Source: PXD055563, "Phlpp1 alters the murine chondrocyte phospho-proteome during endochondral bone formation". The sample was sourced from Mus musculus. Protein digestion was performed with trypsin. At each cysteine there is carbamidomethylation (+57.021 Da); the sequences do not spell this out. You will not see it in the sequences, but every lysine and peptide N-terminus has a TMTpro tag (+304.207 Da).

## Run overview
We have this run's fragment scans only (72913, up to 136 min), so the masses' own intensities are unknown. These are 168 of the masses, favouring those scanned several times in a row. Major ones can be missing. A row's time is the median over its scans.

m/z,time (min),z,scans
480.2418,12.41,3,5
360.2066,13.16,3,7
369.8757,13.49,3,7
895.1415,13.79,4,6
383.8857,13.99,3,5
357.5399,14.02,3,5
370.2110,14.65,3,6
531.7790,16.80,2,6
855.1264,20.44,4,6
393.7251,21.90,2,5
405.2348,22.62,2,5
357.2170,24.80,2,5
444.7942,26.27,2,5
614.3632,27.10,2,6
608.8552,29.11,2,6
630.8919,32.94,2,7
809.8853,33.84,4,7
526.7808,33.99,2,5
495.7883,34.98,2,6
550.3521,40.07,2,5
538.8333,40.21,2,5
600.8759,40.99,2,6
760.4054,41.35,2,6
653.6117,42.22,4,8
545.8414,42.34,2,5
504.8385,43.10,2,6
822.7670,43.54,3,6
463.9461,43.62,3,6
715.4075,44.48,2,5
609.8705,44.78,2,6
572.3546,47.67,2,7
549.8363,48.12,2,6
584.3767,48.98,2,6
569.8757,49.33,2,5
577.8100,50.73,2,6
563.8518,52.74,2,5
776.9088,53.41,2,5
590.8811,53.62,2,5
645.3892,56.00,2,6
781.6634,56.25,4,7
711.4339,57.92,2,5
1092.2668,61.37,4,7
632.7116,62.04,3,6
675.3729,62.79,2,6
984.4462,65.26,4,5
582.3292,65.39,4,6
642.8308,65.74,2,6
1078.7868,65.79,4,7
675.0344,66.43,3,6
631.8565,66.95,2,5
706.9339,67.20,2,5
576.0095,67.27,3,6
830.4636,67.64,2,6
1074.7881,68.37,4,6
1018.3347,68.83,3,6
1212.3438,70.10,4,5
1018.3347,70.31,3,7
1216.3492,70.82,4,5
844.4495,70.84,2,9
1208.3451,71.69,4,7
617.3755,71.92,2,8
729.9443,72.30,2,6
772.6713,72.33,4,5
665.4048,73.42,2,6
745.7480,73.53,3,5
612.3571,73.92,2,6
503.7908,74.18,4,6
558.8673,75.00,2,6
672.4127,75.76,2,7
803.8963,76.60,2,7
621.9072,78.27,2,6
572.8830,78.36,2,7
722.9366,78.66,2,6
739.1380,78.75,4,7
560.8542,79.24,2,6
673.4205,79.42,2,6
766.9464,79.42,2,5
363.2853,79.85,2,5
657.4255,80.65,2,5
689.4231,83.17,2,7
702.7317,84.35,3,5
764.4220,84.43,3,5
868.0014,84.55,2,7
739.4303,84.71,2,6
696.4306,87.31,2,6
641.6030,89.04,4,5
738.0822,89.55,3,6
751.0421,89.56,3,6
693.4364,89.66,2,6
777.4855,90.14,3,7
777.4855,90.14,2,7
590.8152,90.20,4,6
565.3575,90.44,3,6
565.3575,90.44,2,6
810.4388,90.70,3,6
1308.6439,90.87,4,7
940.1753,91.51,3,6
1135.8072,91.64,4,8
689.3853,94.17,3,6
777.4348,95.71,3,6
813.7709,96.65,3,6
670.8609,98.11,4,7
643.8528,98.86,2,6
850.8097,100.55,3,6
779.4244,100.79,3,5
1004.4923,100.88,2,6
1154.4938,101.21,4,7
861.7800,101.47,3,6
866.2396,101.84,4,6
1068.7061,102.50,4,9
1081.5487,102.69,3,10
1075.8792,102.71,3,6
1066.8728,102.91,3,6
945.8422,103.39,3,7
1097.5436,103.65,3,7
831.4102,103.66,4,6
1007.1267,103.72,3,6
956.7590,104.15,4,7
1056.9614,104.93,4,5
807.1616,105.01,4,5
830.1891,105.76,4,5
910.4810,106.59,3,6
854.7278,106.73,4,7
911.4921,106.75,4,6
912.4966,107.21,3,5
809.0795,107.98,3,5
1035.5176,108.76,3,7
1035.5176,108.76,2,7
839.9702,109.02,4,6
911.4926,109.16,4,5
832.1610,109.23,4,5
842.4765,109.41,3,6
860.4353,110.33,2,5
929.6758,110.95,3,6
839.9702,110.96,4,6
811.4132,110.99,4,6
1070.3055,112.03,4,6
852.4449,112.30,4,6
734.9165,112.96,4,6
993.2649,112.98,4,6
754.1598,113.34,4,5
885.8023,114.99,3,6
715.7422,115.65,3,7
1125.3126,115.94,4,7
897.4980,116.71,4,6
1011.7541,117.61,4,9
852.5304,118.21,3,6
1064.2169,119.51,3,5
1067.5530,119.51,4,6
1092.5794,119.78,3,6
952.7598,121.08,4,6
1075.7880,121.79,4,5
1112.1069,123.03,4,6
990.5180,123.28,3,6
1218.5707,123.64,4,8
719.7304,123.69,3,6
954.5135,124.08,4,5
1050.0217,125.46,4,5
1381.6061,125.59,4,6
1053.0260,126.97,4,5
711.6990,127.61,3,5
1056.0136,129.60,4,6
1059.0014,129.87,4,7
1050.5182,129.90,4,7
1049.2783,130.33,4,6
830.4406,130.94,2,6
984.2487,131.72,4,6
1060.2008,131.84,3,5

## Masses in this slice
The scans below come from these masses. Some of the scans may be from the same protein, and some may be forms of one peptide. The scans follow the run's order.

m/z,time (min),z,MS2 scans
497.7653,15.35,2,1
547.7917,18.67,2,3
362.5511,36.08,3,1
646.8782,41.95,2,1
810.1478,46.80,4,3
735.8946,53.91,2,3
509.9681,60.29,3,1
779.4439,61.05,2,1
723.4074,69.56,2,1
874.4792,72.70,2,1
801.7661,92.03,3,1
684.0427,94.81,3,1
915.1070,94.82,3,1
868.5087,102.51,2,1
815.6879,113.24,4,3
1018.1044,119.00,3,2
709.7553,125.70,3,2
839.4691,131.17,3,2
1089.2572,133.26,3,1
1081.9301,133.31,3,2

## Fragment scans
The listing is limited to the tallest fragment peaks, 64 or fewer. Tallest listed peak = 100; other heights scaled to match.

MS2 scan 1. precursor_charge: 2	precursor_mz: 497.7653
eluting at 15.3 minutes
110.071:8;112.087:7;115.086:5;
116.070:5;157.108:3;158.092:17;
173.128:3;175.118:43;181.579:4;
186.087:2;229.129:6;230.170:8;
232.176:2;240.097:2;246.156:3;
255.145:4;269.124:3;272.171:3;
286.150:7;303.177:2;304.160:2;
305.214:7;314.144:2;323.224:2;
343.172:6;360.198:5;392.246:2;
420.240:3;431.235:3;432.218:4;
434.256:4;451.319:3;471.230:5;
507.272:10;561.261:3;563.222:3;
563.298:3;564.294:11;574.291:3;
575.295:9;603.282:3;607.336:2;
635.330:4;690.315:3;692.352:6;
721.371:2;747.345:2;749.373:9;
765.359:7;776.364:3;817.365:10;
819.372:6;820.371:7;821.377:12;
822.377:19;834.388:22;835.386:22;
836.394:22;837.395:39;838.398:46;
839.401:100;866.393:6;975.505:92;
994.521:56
Interpreted peaks:
mz,ion
175.118,y1
246.156,y2
303.177,y3
360.198,y4
431.235,y5
603.282,y7
392.246,b1
507.272,b2
564.294,b3
635.330,b4
692.352,b5
749.373,b6
157.108,y1-H2O
158.092,y1-NH3
229.129,y2-NH3
286.150,y3-NH3
343.172,y4-NH3
471.230,y6-NH3
607.336,a4
994.521,precursor
112.087,R-NH3 immonium
305.214,cleaved tag
Putative peptide: SDGAGGAR (prob. 0.99)

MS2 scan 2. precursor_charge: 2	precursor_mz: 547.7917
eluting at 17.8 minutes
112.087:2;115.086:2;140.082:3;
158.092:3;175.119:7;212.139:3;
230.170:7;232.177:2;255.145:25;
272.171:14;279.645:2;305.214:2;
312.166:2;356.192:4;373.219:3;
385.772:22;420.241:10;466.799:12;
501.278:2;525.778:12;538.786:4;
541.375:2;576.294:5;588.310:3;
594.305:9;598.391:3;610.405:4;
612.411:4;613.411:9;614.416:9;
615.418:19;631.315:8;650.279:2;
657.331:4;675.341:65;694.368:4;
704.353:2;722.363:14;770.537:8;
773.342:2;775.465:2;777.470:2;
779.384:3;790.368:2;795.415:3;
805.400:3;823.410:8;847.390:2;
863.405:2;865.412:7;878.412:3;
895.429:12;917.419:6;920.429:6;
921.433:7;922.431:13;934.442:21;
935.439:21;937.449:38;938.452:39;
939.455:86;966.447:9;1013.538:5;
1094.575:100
Interpreted peaks:
mz,ion
175.119,y1
272.171,y2
373.219,y3
501.278,y4
588.310,y5
675.341,y6
420.241,b1
594.305,b3
722.363,b4
823.410,b5
158.092,y1-NH3
255.145,y2-NH3
356.192,y3-NH3
657.331,y6-H2O
576.294,b3-H2O
704.353,b4-H2O
805.400,b5-H2O
694.368,a4
795.415,a5
538.786,precursor-H2O^2
1094.575,precursor
112.087,R-NH3 immonium
305.214,cleaved tag
Putative peptide: DSSQTPR (prob. 0.99)

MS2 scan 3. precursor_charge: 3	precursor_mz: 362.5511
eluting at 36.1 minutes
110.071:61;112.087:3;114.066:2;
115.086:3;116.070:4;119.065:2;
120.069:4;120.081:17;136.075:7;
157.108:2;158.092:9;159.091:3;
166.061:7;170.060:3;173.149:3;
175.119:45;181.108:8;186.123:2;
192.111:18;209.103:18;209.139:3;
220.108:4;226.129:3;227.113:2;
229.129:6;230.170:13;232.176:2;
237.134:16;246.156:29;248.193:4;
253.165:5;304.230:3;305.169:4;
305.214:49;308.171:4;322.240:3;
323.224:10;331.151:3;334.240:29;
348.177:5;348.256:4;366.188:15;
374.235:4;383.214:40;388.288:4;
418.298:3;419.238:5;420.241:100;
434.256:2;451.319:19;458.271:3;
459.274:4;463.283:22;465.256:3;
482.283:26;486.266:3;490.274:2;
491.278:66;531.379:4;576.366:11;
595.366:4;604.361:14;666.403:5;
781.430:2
Interpreted peaks:
mz,ion
175.119,y1
246.156,y2
383.214,y3
192.111,y3^2
482.283,y4
595.366,y5
666.403,y6
420.241,b1
491.278,b2
604.361,b3
157.108,y1-H2O
158.092,y1-NH3
229.129,y2-NH3
366.188,y3-NH3
465.256,y4-NH3
463.283,a2
576.366,a3
181.108,int HA-CO
209.103,int HA
209.139,int VH-CO
237.134,int VH
308.171,int VHA
110.071,H immonium
112.087,R-NH3 immonium
305.214,cleaved tag
Putative peptide: DALVHAR (prob. 0.99)

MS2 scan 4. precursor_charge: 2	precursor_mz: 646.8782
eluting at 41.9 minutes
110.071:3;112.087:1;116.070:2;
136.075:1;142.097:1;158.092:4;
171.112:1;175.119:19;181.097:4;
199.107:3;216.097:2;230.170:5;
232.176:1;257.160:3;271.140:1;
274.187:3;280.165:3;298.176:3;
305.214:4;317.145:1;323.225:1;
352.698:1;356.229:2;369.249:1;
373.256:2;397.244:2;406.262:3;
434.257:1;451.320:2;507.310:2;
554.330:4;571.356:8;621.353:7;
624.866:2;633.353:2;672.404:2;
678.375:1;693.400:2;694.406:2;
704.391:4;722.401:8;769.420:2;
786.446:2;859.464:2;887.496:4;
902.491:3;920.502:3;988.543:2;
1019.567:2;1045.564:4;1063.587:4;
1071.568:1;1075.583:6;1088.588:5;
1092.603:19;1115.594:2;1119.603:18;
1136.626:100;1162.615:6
Interpreted peaks:
mz,ion
175.119,y1
274.187,y2
373.256,y3
571.356,y5
672.404,y6
786.446,y7
887.496,y8
406.262,b1
507.310,b2
621.353,b3
722.401,b4
920.502,b6
1019.567,b7
158.092,y1-NH3
257.160,y2-NH3
356.229,y3-NH3
554.330,y5-NH3
769.420,y7-NH3
704.391,b4-H2O
902.491,b6-H2O
694.406,a4
280.165,int PTV-H2O
298.176,int PTV
317.145,int TNT
397.244,int PTVV
112.087,R-NH3 immonium
305.214,cleaved tag
Putative peptide: TTNTPTVVR (prob. 0.99)

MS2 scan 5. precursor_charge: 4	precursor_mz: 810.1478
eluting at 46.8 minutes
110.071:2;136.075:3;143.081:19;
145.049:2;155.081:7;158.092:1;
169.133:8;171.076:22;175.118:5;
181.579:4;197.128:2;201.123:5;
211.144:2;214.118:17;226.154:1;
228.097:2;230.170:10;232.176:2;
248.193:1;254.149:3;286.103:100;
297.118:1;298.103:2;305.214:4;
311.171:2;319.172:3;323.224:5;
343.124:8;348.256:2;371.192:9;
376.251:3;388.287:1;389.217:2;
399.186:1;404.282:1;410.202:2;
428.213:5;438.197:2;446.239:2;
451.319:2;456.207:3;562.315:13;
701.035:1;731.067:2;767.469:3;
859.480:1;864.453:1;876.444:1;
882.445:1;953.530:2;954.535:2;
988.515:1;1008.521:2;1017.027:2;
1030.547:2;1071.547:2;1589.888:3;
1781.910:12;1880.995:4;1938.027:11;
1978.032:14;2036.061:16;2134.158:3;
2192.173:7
Interpreted peaks: none
Putative peptide: unassigned

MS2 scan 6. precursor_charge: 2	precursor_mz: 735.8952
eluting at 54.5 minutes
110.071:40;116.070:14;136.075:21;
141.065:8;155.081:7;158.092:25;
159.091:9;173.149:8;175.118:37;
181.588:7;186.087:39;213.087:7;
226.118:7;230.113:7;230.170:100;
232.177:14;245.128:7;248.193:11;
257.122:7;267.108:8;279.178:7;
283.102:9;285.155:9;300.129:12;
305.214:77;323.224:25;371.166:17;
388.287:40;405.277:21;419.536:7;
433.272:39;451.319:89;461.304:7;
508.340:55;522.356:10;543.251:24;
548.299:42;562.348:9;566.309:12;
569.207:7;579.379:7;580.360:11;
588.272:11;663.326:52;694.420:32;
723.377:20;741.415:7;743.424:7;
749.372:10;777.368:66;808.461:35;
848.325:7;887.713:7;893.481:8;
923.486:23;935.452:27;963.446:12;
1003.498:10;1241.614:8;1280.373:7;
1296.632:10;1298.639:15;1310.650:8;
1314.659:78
Interpreted peaks: none
Putative peptide: unknown

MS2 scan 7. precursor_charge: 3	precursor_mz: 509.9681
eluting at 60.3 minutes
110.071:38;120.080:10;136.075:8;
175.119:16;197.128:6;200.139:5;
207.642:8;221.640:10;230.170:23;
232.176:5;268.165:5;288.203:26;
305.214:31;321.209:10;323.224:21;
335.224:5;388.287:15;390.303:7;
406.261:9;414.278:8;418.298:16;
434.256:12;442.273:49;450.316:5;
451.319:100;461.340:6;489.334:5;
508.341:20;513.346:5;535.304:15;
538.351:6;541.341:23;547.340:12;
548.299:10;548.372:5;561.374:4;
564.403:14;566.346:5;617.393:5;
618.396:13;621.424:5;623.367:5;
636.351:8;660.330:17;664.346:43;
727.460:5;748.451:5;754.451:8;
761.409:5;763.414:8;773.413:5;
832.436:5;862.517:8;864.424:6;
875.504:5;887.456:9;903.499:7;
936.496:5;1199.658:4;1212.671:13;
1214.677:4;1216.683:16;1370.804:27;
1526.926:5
Interpreted peaks:
mz,ion
451.319,y1
564.403,y2
406.261,b1
535.304,b2
664.346,b3
763.414,b4
748.451,y4-NH3
832.436,b5-H2O
636.351,a3
305.214,cleaved tag
Putative peptide: TEEVSNLK (prob. 0.99)

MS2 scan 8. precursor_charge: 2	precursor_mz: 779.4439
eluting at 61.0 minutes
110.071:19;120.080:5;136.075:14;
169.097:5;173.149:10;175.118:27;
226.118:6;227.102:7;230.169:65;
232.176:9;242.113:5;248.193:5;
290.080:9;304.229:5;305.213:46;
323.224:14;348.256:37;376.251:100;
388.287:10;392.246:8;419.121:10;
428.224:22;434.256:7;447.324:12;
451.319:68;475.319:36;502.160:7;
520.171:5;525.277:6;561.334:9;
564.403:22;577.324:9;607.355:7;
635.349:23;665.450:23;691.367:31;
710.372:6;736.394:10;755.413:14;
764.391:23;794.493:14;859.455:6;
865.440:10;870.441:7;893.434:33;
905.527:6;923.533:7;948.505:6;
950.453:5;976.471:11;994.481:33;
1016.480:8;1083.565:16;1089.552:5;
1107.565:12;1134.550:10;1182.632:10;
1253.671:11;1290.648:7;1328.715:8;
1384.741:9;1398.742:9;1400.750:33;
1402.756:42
Interpreted peaks:
mz,ion
451.319,y1
564.403,y2
665.450,y3
794.493,y4
923.533,y5
1083.565,y6
1182.632,y7
376.251,b1
475.319,b2
635.349,b3
764.391,b4
893.434,b5
994.481,b6
1107.565,b7
905.527,y5-H2O
976.471,b6-H2O
1089.552,b7-H2O
348.256,a1
447.324,a2
607.355,a3
736.394,a4
865.440,a5
290.080,int CE
419.121,int CEE
520.171,int CEET
305.213,cleaved tag
Putative peptide: AVCEETLK (prob. 0.99)

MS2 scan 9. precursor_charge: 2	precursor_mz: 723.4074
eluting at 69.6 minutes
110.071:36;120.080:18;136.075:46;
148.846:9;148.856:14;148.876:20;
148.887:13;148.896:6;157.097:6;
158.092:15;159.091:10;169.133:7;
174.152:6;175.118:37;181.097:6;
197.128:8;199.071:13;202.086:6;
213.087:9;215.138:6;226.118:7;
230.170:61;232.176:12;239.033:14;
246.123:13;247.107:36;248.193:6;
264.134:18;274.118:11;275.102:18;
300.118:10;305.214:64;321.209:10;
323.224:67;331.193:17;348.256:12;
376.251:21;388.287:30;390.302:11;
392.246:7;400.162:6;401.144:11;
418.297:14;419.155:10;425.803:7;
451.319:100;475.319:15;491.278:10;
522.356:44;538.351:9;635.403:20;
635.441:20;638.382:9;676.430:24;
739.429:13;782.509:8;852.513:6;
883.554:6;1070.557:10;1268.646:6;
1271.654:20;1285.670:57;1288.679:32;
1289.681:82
Interpreted peaks:
mz,ion
175.118,y1
1070.557,y8
376.251,b1
475.319,b2
638.382,b3
739.429,b4
852.513,b5
158.092,y1-NH3
348.256,a1
136.075,Y immonium
305.214,cleaved tag
Putative peptide: AVYTLYQQR (prob. 0.90)

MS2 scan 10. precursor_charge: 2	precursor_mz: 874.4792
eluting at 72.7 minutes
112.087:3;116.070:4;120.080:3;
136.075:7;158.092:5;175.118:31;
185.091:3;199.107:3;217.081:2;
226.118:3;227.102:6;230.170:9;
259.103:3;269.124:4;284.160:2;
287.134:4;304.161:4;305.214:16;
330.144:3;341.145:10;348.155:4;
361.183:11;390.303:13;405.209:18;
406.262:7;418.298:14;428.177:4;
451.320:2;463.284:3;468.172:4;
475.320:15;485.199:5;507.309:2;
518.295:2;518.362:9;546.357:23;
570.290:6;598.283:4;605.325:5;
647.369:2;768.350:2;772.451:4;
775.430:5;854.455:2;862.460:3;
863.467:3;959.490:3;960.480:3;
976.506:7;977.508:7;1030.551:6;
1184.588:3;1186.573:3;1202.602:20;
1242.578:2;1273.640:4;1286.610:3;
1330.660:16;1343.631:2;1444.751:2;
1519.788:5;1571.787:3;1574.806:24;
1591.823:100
Interpreted peaks:
mz,ion
175.118,y1
304.161,y2
518.295,y4
605.325,y5
775.430,y7
862.460,y8
976.506,y9
1202.602,y11
1273.640,y12
1330.660,y13
418.298,b1
475.320,b2
546.357,b3
772.451,b5
1030.551,b8
158.092,y1-NH3
287.134,y2-NH3
1184.588,y11-H2O
390.303,a1
518.362,a3
226.118,int GAP
259.103,int NSG
341.145,int PEN
428.177,int PENS
485.199,int PENSG
598.283,int PENSGI
112.087,R-NH3 immonium
305.214,cleaved tag
863.467,y8 iso1
977.508,y9 iso1
Putative peptide: LGAPENSGISTLER (prob. 0.99)

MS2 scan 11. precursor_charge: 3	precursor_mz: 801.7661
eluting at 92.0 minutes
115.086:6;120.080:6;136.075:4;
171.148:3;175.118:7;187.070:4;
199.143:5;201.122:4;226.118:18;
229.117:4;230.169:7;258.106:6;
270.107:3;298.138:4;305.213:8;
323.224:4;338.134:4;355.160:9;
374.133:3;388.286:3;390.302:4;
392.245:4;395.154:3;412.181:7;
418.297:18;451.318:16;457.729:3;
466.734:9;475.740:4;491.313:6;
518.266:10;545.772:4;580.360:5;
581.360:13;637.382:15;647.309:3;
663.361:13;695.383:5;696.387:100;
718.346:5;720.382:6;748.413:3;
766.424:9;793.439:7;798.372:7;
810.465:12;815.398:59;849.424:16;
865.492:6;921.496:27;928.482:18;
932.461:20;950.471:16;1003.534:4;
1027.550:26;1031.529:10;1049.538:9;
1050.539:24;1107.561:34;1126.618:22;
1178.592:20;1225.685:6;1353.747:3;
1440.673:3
Interpreted peaks:
mz,ion
175.118,y1
518.266,y4
647.309,y5
718.346,y6
815.398,y7
928.482,y8
1027.550,y9
1126.618,y10
1225.685,y11
1353.747,y13
418.297,b1
581.360,b2
696.387,b3
793.439,b4
921.496,b5
1050.539,b6
1107.561,b7
1178.592,b8
798.372,y7-NH3
390.302,a1
171.148,int VV-CO
187.070,int EG
199.143,int VV
226.118,int PQ
258.106,int QE
298.138,int PAE
355.160,int PQE
412.181,int PQEG
136.075,Y immonium
305.213,cleaved tag
Putative peptide: IYDPQEGAVVVLPAESQQR (prob. 0.99)
Likely co-fragmented peptide: SVGDGETVEFDVVEGEK, 3+, precursor 802.08. Ions: y1 451.318, b2 491.313, y2 580.360, y3 637.382, b4 663.361, b5 720.382, y4 766.424, b6 849.424, y5 865.492, b7 950.471, b8 1049.538, b11 1440.673

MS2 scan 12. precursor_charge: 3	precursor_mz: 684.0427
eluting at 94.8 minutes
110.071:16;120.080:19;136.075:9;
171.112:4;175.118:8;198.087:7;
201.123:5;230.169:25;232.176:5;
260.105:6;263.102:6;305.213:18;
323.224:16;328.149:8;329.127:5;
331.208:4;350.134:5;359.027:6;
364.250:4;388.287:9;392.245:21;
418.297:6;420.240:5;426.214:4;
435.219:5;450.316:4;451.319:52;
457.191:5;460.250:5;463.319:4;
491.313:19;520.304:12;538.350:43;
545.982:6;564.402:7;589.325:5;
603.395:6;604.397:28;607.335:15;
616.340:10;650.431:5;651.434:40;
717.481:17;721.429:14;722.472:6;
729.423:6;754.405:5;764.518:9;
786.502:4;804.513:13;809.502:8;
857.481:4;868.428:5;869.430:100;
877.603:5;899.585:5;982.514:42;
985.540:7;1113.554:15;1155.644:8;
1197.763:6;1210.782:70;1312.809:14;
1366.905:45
Interpreted peaks:
mz,ion
451.319,y1
538.350,y2
651.434,y3
722.472,y4
809.502,y5
392.245,b1
520.304,b2
607.335,b3
754.405,b4
869.430,b5
982.514,b6
1113.554,b7
589.325,b3-H2O
364.250,a1
201.123,int IS
260.105,int MQ
263.102,int FD
350.134,int SFD
120.080,F immonium
305.213,cleaved tag
Putative peptide: SQSFDIMQSAISK (prob. 0.99)
Likely co-fragmented peptide: SVIISIK, 2+, precursor 684.46. Ions: b2 491.313, y2 564.402, b3 604.397, b4 717.481, y4 764.518, b5 804.513, y5 877.603

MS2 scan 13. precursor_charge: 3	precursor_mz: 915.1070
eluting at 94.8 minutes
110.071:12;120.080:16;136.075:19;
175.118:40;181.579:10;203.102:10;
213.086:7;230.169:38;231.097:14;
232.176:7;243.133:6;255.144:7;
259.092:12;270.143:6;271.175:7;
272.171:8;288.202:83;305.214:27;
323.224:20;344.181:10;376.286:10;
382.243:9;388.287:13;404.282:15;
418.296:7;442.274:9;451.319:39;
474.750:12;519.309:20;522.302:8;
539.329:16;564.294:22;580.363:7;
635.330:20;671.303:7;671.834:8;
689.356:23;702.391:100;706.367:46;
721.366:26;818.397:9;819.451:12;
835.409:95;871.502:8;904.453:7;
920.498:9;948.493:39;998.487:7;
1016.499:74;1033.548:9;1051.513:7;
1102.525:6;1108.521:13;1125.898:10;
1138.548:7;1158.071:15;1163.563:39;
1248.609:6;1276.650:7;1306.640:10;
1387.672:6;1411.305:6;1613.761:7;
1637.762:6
Interpreted peaks:
mz,ion
175.118,y1
288.202,y2
689.356,y7
818.397,y8
1016.499,y10
1163.563,y11
1276.650,y12
404.282,b1
519.309,b2
721.366,b4
835.409,b5
948.493,b6
1108.521,b7
271.175,y2-NH3
998.487,y10-H2O
1387.672,y13-H2O
376.286,a1
920.498,a6
203.102,int TE-CO
213.086,int TE-H2O
231.097,int TE
243.133,int EI
259.092,int EE
120.080,F immonium
305.214,cleaved tag
Putative peptide: VDSDNLCTEEIFPTEGAGTDLR (prob. 0.99)

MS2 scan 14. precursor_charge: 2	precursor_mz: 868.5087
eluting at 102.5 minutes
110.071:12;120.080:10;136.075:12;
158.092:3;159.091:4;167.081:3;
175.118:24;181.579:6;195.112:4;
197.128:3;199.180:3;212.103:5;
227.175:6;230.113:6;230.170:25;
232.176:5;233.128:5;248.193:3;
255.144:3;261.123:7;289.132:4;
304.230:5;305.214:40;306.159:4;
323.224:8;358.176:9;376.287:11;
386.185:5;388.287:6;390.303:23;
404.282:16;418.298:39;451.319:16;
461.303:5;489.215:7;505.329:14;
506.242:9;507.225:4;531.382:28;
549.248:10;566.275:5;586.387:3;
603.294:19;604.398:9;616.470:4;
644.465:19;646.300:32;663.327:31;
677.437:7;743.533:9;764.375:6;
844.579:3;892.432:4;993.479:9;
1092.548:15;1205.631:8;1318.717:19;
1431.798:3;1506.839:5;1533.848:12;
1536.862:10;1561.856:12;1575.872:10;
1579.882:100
Interpreted peaks:
mz,ion
175.118,y1
306.159,y2
566.275,y4
663.327,y5
764.375,y6
892.432,y7
993.479,y8
1092.548,y9
1205.631,y10
1318.717,y11
418.298,b1
531.382,b2
644.465,b3
743.533,b4
844.579,b5
158.092,y1-NH3
289.132,y2-NH3
549.248,y4-NH3
646.300,y5-NH3
390.303,a1
616.470,a3
195.112,int PP
199.180,int LI-CO
212.103,int TQ-H2O
227.175,int LI
230.113,int TQ
233.128,int PY-CO
261.123,int PY
358.176,int PPY
489.215,int PPYM
136.075,Y immonium
305.214,cleaved tag
Putative peptide: ILIVTQTPPYMR (prob. 0.99)

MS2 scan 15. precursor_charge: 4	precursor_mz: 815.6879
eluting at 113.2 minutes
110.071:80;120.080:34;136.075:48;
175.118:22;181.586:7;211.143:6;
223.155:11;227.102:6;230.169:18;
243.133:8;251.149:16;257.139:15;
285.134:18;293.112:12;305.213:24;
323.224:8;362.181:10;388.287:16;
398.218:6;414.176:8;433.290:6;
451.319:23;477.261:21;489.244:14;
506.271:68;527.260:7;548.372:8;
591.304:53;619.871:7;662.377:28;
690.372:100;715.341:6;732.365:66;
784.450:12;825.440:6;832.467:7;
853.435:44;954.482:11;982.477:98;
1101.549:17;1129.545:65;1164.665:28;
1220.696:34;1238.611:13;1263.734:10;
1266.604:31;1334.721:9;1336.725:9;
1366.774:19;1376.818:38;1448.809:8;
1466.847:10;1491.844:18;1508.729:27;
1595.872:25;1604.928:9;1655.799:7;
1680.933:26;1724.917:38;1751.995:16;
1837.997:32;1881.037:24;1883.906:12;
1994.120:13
Interpreted peaks:
mz,ion
175.118,y1
506.271,y4
732.365,y6
1164.665,y7
1263.734,y8
1376.818,y9
1491.844,y10
1604.928,y11
1751.995,y12
1881.037,y13
1994.120,y14
477.261,b2
591.304,b3
690.372,b4
853.435,b5
982.477,b6
1129.545,b7
1266.604,b8
1508.729,b10
1655.799,b11
1883.906,b13
489.244,y4-NH3
715.341,y6-NH3
662.377,a4
825.440,a5
954.482,a6
1101.549,a7
1238.611,a8
223.155,int HL-CO
227.102,int PE
243.133,int LE
251.149,int HL
257.139,int FH-CO
285.134,int FH
293.112,int YE
398.218,int FHL
414.176,int EFH
527.260,int EFHL
110.071,H immonium
120.080,F immonium
136.075,Y immonium
305.213,cleaved tag
Putative peptide: GDNVYEFHLEFLDLVKPEPAYR (prob. 0.99)

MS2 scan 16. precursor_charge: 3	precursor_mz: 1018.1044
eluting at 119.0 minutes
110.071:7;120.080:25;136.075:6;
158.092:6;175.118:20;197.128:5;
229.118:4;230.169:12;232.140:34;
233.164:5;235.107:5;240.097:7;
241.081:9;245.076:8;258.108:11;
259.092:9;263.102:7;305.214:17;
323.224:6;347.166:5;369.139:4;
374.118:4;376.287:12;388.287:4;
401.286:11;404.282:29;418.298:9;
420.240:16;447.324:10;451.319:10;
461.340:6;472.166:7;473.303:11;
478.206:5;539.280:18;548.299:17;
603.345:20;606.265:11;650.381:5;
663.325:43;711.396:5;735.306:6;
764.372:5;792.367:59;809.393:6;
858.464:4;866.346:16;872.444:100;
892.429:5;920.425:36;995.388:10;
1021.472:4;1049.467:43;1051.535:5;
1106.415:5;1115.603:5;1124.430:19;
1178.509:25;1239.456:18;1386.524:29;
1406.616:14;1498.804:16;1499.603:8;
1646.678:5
Interpreted peaks:
mz,ion
175.118,y1
232.140,y2
347.166,y3
478.206,y4
606.265,y5
735.306,y6
866.346,y7
995.388,y8
1124.430,y9
1239.456,y10
1386.524,y11
1499.603,y12
1646.678,y13
420.240,b1
548.299,b2
663.325,b3
792.367,b4
920.425,b5
1049.467,b6
1178.509,b7
1406.616,b9
158.092,y1-NH3
1106.415,y9-H2O
764.372,a4
892.429,a5
1021.472,a6
229.118,int LD
235.107,int DF-CO
240.097,int EQ-H2O
241.081,int EE-H2O
245.076,int DE
258.108,int EQ
259.092,int EE
263.102,int DF
374.118,int DEE
120.080,F immonium
305.214,cleaved tag
Putative peptide: DQDEQEELDFLFDEEMEQMDGR (prob. 0.99)

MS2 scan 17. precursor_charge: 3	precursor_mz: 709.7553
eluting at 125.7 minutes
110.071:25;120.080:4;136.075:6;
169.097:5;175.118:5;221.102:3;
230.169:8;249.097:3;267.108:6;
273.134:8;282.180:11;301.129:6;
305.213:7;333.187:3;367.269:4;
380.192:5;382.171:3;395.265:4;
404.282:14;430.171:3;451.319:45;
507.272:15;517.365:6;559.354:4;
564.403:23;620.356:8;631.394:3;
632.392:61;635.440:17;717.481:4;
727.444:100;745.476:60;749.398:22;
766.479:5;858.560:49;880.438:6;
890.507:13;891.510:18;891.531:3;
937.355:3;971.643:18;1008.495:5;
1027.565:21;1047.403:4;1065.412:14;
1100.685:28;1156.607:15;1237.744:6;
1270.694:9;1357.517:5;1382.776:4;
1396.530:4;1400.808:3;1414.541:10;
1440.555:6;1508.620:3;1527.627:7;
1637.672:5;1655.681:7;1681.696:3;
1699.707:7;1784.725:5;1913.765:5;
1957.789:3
Interpreted peaks:
mz,ion
175.118,y1
333.187,y3
559.354,y5
727.444,y7
890.507,y8
1027.565,y9
1156.607,y10
1382.776,y12
404.282,b1
517.365,b2
632.392,b3
745.476,b4
858.560,b5
971.643,b6
1100.685,b7
1237.744,b8
1400.808,b9
717.481,a4
169.097,int PA
249.097,int EH-H2O
267.108,int EH
273.134,int HY-CO
282.180,int PAL
301.129,int HY
380.192,int LEH
395.265,int PALI
430.171,int EHY
110.071,H immonium
136.075,Y immonium
305.213,cleaved tag
Putative peptide: VLDILLEHYPALITGR (prob. 0.99)

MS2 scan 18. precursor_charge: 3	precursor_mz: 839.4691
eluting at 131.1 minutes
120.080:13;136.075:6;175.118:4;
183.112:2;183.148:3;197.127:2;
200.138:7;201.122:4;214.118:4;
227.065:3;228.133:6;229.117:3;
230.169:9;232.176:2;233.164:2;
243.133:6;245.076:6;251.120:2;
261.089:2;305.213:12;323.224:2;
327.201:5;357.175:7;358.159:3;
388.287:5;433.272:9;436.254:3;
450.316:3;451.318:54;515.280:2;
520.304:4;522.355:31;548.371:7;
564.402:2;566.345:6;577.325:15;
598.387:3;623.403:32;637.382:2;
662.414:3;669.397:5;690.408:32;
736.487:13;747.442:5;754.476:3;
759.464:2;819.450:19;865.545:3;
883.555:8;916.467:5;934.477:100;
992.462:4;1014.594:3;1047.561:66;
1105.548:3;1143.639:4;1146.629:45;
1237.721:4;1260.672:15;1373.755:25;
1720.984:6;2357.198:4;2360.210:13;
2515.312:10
Interpreted peaks:
mz,ion
451.318,y1
522.355,y2
623.403,y3
736.487,y4
883.555,y5
1014.594,y6
1143.639,y7
433.272,b1
520.304,b2
577.325,b3
690.408,b4
819.450,b5
934.477,b6
1047.561,b7
1146.629,b8
1260.672,b9
1373.755,b10
865.545,y5-H2O
916.467,b6-H2O
662.414,a4
200.138,int NI-CO
201.122,int DL-CO
214.118,int VN
227.065,int ED-H2O
228.133,int NI
229.117,int DL
243.133,int IE
245.076,int ED
261.089,int EM
327.201,int LVN
357.175,int NIE
358.159,int IED
120.080,F immonium
305.213,cleaved tag
Putative peptide: QSGIEDLVNIEMFLTAK (prob. 0.99)

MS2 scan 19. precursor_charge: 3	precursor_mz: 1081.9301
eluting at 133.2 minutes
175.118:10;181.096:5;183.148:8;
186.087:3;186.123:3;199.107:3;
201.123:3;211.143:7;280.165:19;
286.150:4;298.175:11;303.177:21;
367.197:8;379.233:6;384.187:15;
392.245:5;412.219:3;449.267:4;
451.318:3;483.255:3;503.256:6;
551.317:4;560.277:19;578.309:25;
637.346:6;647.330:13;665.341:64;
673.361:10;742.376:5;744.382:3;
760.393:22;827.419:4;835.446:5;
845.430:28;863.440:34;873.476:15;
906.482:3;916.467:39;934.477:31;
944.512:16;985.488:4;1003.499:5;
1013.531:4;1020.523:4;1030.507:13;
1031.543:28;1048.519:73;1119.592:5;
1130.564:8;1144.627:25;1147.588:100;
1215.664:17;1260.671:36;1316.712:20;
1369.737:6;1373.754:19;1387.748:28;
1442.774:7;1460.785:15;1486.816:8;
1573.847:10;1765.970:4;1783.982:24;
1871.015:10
Interpreted peaks:
mz,ion
175.118,y1
303.177,y2
503.256,y4
560.277,y5
673.361,y6
760.393,y7
873.476,y8
944.512,y9
1031.543,y10
1144.627,y11
1215.664,y12
1316.712,y13
1387.748,y14
1486.816,y15
1573.847,y16
1783.982,y18
1871.015,y19
392.245,b1
449.267,b2
578.309,b3
665.341,b4
863.440,b6
934.477,b7
1048.519,b8
1147.588,b9
1260.671,b10
1373.754,b11
1460.785,b12
286.150,y2-NH3
742.376,y7-H2O
1013.531,y10-H2O
1369.737,y14-H2O
1765.970,y18-H2O
647.330,b4-H2O
744.382,b5-H2O
845.430,b6-H2O
916.467,b7-H2O
1030.507,b8-H2O
1130.564,b9-NH3
1442.774,b12-H2O
637.346,a4
835.446,a6
906.482,a7
1020.523,a8
1119.592,a9
181.096,int PT-H2O
183.148,int PL-CO
186.087,int AN
199.107,int PT
201.123,int LS
211.143,int PL
280.165,int LSP-H2O
298.175,int LSP
384.187,int PTAN
483.255,int PTANV
Putative peptide: SGESPTANVLLSPLSVATALSALSLGAEQR (prob. 0.99)

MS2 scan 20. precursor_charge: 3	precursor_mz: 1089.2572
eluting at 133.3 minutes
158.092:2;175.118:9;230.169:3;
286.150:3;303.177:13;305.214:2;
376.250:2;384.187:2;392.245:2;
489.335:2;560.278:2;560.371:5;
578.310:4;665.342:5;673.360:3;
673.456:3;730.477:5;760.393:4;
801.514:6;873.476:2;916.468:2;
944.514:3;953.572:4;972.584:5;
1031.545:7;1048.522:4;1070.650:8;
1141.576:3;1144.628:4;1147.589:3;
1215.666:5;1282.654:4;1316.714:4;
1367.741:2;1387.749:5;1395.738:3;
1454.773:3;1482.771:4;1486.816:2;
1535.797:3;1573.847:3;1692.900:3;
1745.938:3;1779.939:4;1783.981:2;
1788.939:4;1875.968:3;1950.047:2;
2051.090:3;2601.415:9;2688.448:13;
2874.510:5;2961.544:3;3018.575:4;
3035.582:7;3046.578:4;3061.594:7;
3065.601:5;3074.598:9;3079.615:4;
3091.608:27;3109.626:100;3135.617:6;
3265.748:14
Interpreted peaks: none
Putative peptide: no confident match

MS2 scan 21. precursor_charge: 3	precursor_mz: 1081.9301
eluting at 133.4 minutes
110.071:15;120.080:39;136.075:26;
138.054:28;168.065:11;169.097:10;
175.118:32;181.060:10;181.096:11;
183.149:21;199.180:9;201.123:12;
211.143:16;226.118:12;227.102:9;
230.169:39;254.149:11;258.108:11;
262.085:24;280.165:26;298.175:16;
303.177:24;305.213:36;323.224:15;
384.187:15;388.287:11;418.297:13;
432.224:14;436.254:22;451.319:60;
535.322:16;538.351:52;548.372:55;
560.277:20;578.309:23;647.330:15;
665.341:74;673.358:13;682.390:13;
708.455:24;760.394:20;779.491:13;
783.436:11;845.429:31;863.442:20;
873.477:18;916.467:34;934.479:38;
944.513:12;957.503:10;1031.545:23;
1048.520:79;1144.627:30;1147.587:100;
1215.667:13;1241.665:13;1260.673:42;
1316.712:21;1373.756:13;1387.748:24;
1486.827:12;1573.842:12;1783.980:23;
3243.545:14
Same precursor as scan 19 and at about the same time. Shared peaks include that scan's y10, y11, y12, y13, y14, y15, y16 and y18.
Interpreted peaks:
mz,ion
175.118,y1
303.177,y2
432.224,y3
560.277,y5
673.358,y6
760.394,y7
873.477,y8
944.513,y9
1031.545,y10
1144.627,y11
1215.667,y12
1316.712,y13
1387.748,y14
1486.827,y15
1573.842,y16
1783.980,y18
578.309,b3
665.341,b4
863.442,b6
934.479,b7
1048.520,b8
1147.587,b9
1260.673,b10
1373.756,b11
647.330,b4-H2O
845.429,b6-H2O
916.467,b7-H2O
183.149,int PL-CO
201.123,int LS
211.143,int PL
258.108,int EQ
280.165,int LSP-H2O
298.175,int LSP
384.187,int PTAN
305.213,cleaved tag
Putative peptide: SGESPTANVLLSPLSVATALSALSLGAEQR (prob. 0.99)

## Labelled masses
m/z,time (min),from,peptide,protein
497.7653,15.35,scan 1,SDGAGGAR,Larp1
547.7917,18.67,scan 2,DSSQTPR,Larp1
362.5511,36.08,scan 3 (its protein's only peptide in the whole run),DALVHAR,Med14 (rests on one peptide)
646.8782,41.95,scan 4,TTNTPTVVR,Hcfc1
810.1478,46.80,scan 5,unlabelled,-
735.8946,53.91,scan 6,unlabelled,-
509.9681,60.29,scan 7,TEEVSNLK,Larp1
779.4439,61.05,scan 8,AVCEETLK,Clybl
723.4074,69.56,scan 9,AVYTLYQQR,Tex10
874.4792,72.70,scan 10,LGAPENSGISTLER,Farp1
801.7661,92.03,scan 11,IYDPQEGAVVVLPAESQQR,Tex10
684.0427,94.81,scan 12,SQSFDIMQSAISK,Tex10
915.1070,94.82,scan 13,VDSDNLCTEEIFPTEGAGTDLR,Ndufs1
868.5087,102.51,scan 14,ILIVTQTPPYMR,Larp1
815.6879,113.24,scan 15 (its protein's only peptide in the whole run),GDNVYEFHLEFLDLVKPEPAYR,Hacd3 (rests on one peptide)
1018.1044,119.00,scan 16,DQDEQEELDFLFDEEMEQMDGR,Larp1
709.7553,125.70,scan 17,VLDILLEHYPALITGR,Tex10
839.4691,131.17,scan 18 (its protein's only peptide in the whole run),QSGIEDLVNIEMFLTAK,Maea (rests on one peptide)
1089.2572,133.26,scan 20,unlabelled,-
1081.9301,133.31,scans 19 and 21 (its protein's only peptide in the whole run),SGESPTANVLLSPLSVATALSALSLGAEQR,"SERPINF1 of Bos taurus, a contaminant (rests on one peptide)"

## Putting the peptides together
- Scans 1, 2, 7, 14 and 16: 5 peptides of La-related protein 1 (Larp1, Q6ZQ58). These scans cover residues 302-309, 509-516, 575-596, 620-631 and 770-776 of its 1072 residues.
- Scans 9, 11, 12 and 17: 4 peptides of Testis-expressed protein 10 (Tex10, Q3URQ0). These scans cover residues 163-178, 504-512, 598-616 and 746-758 of its 928 residues.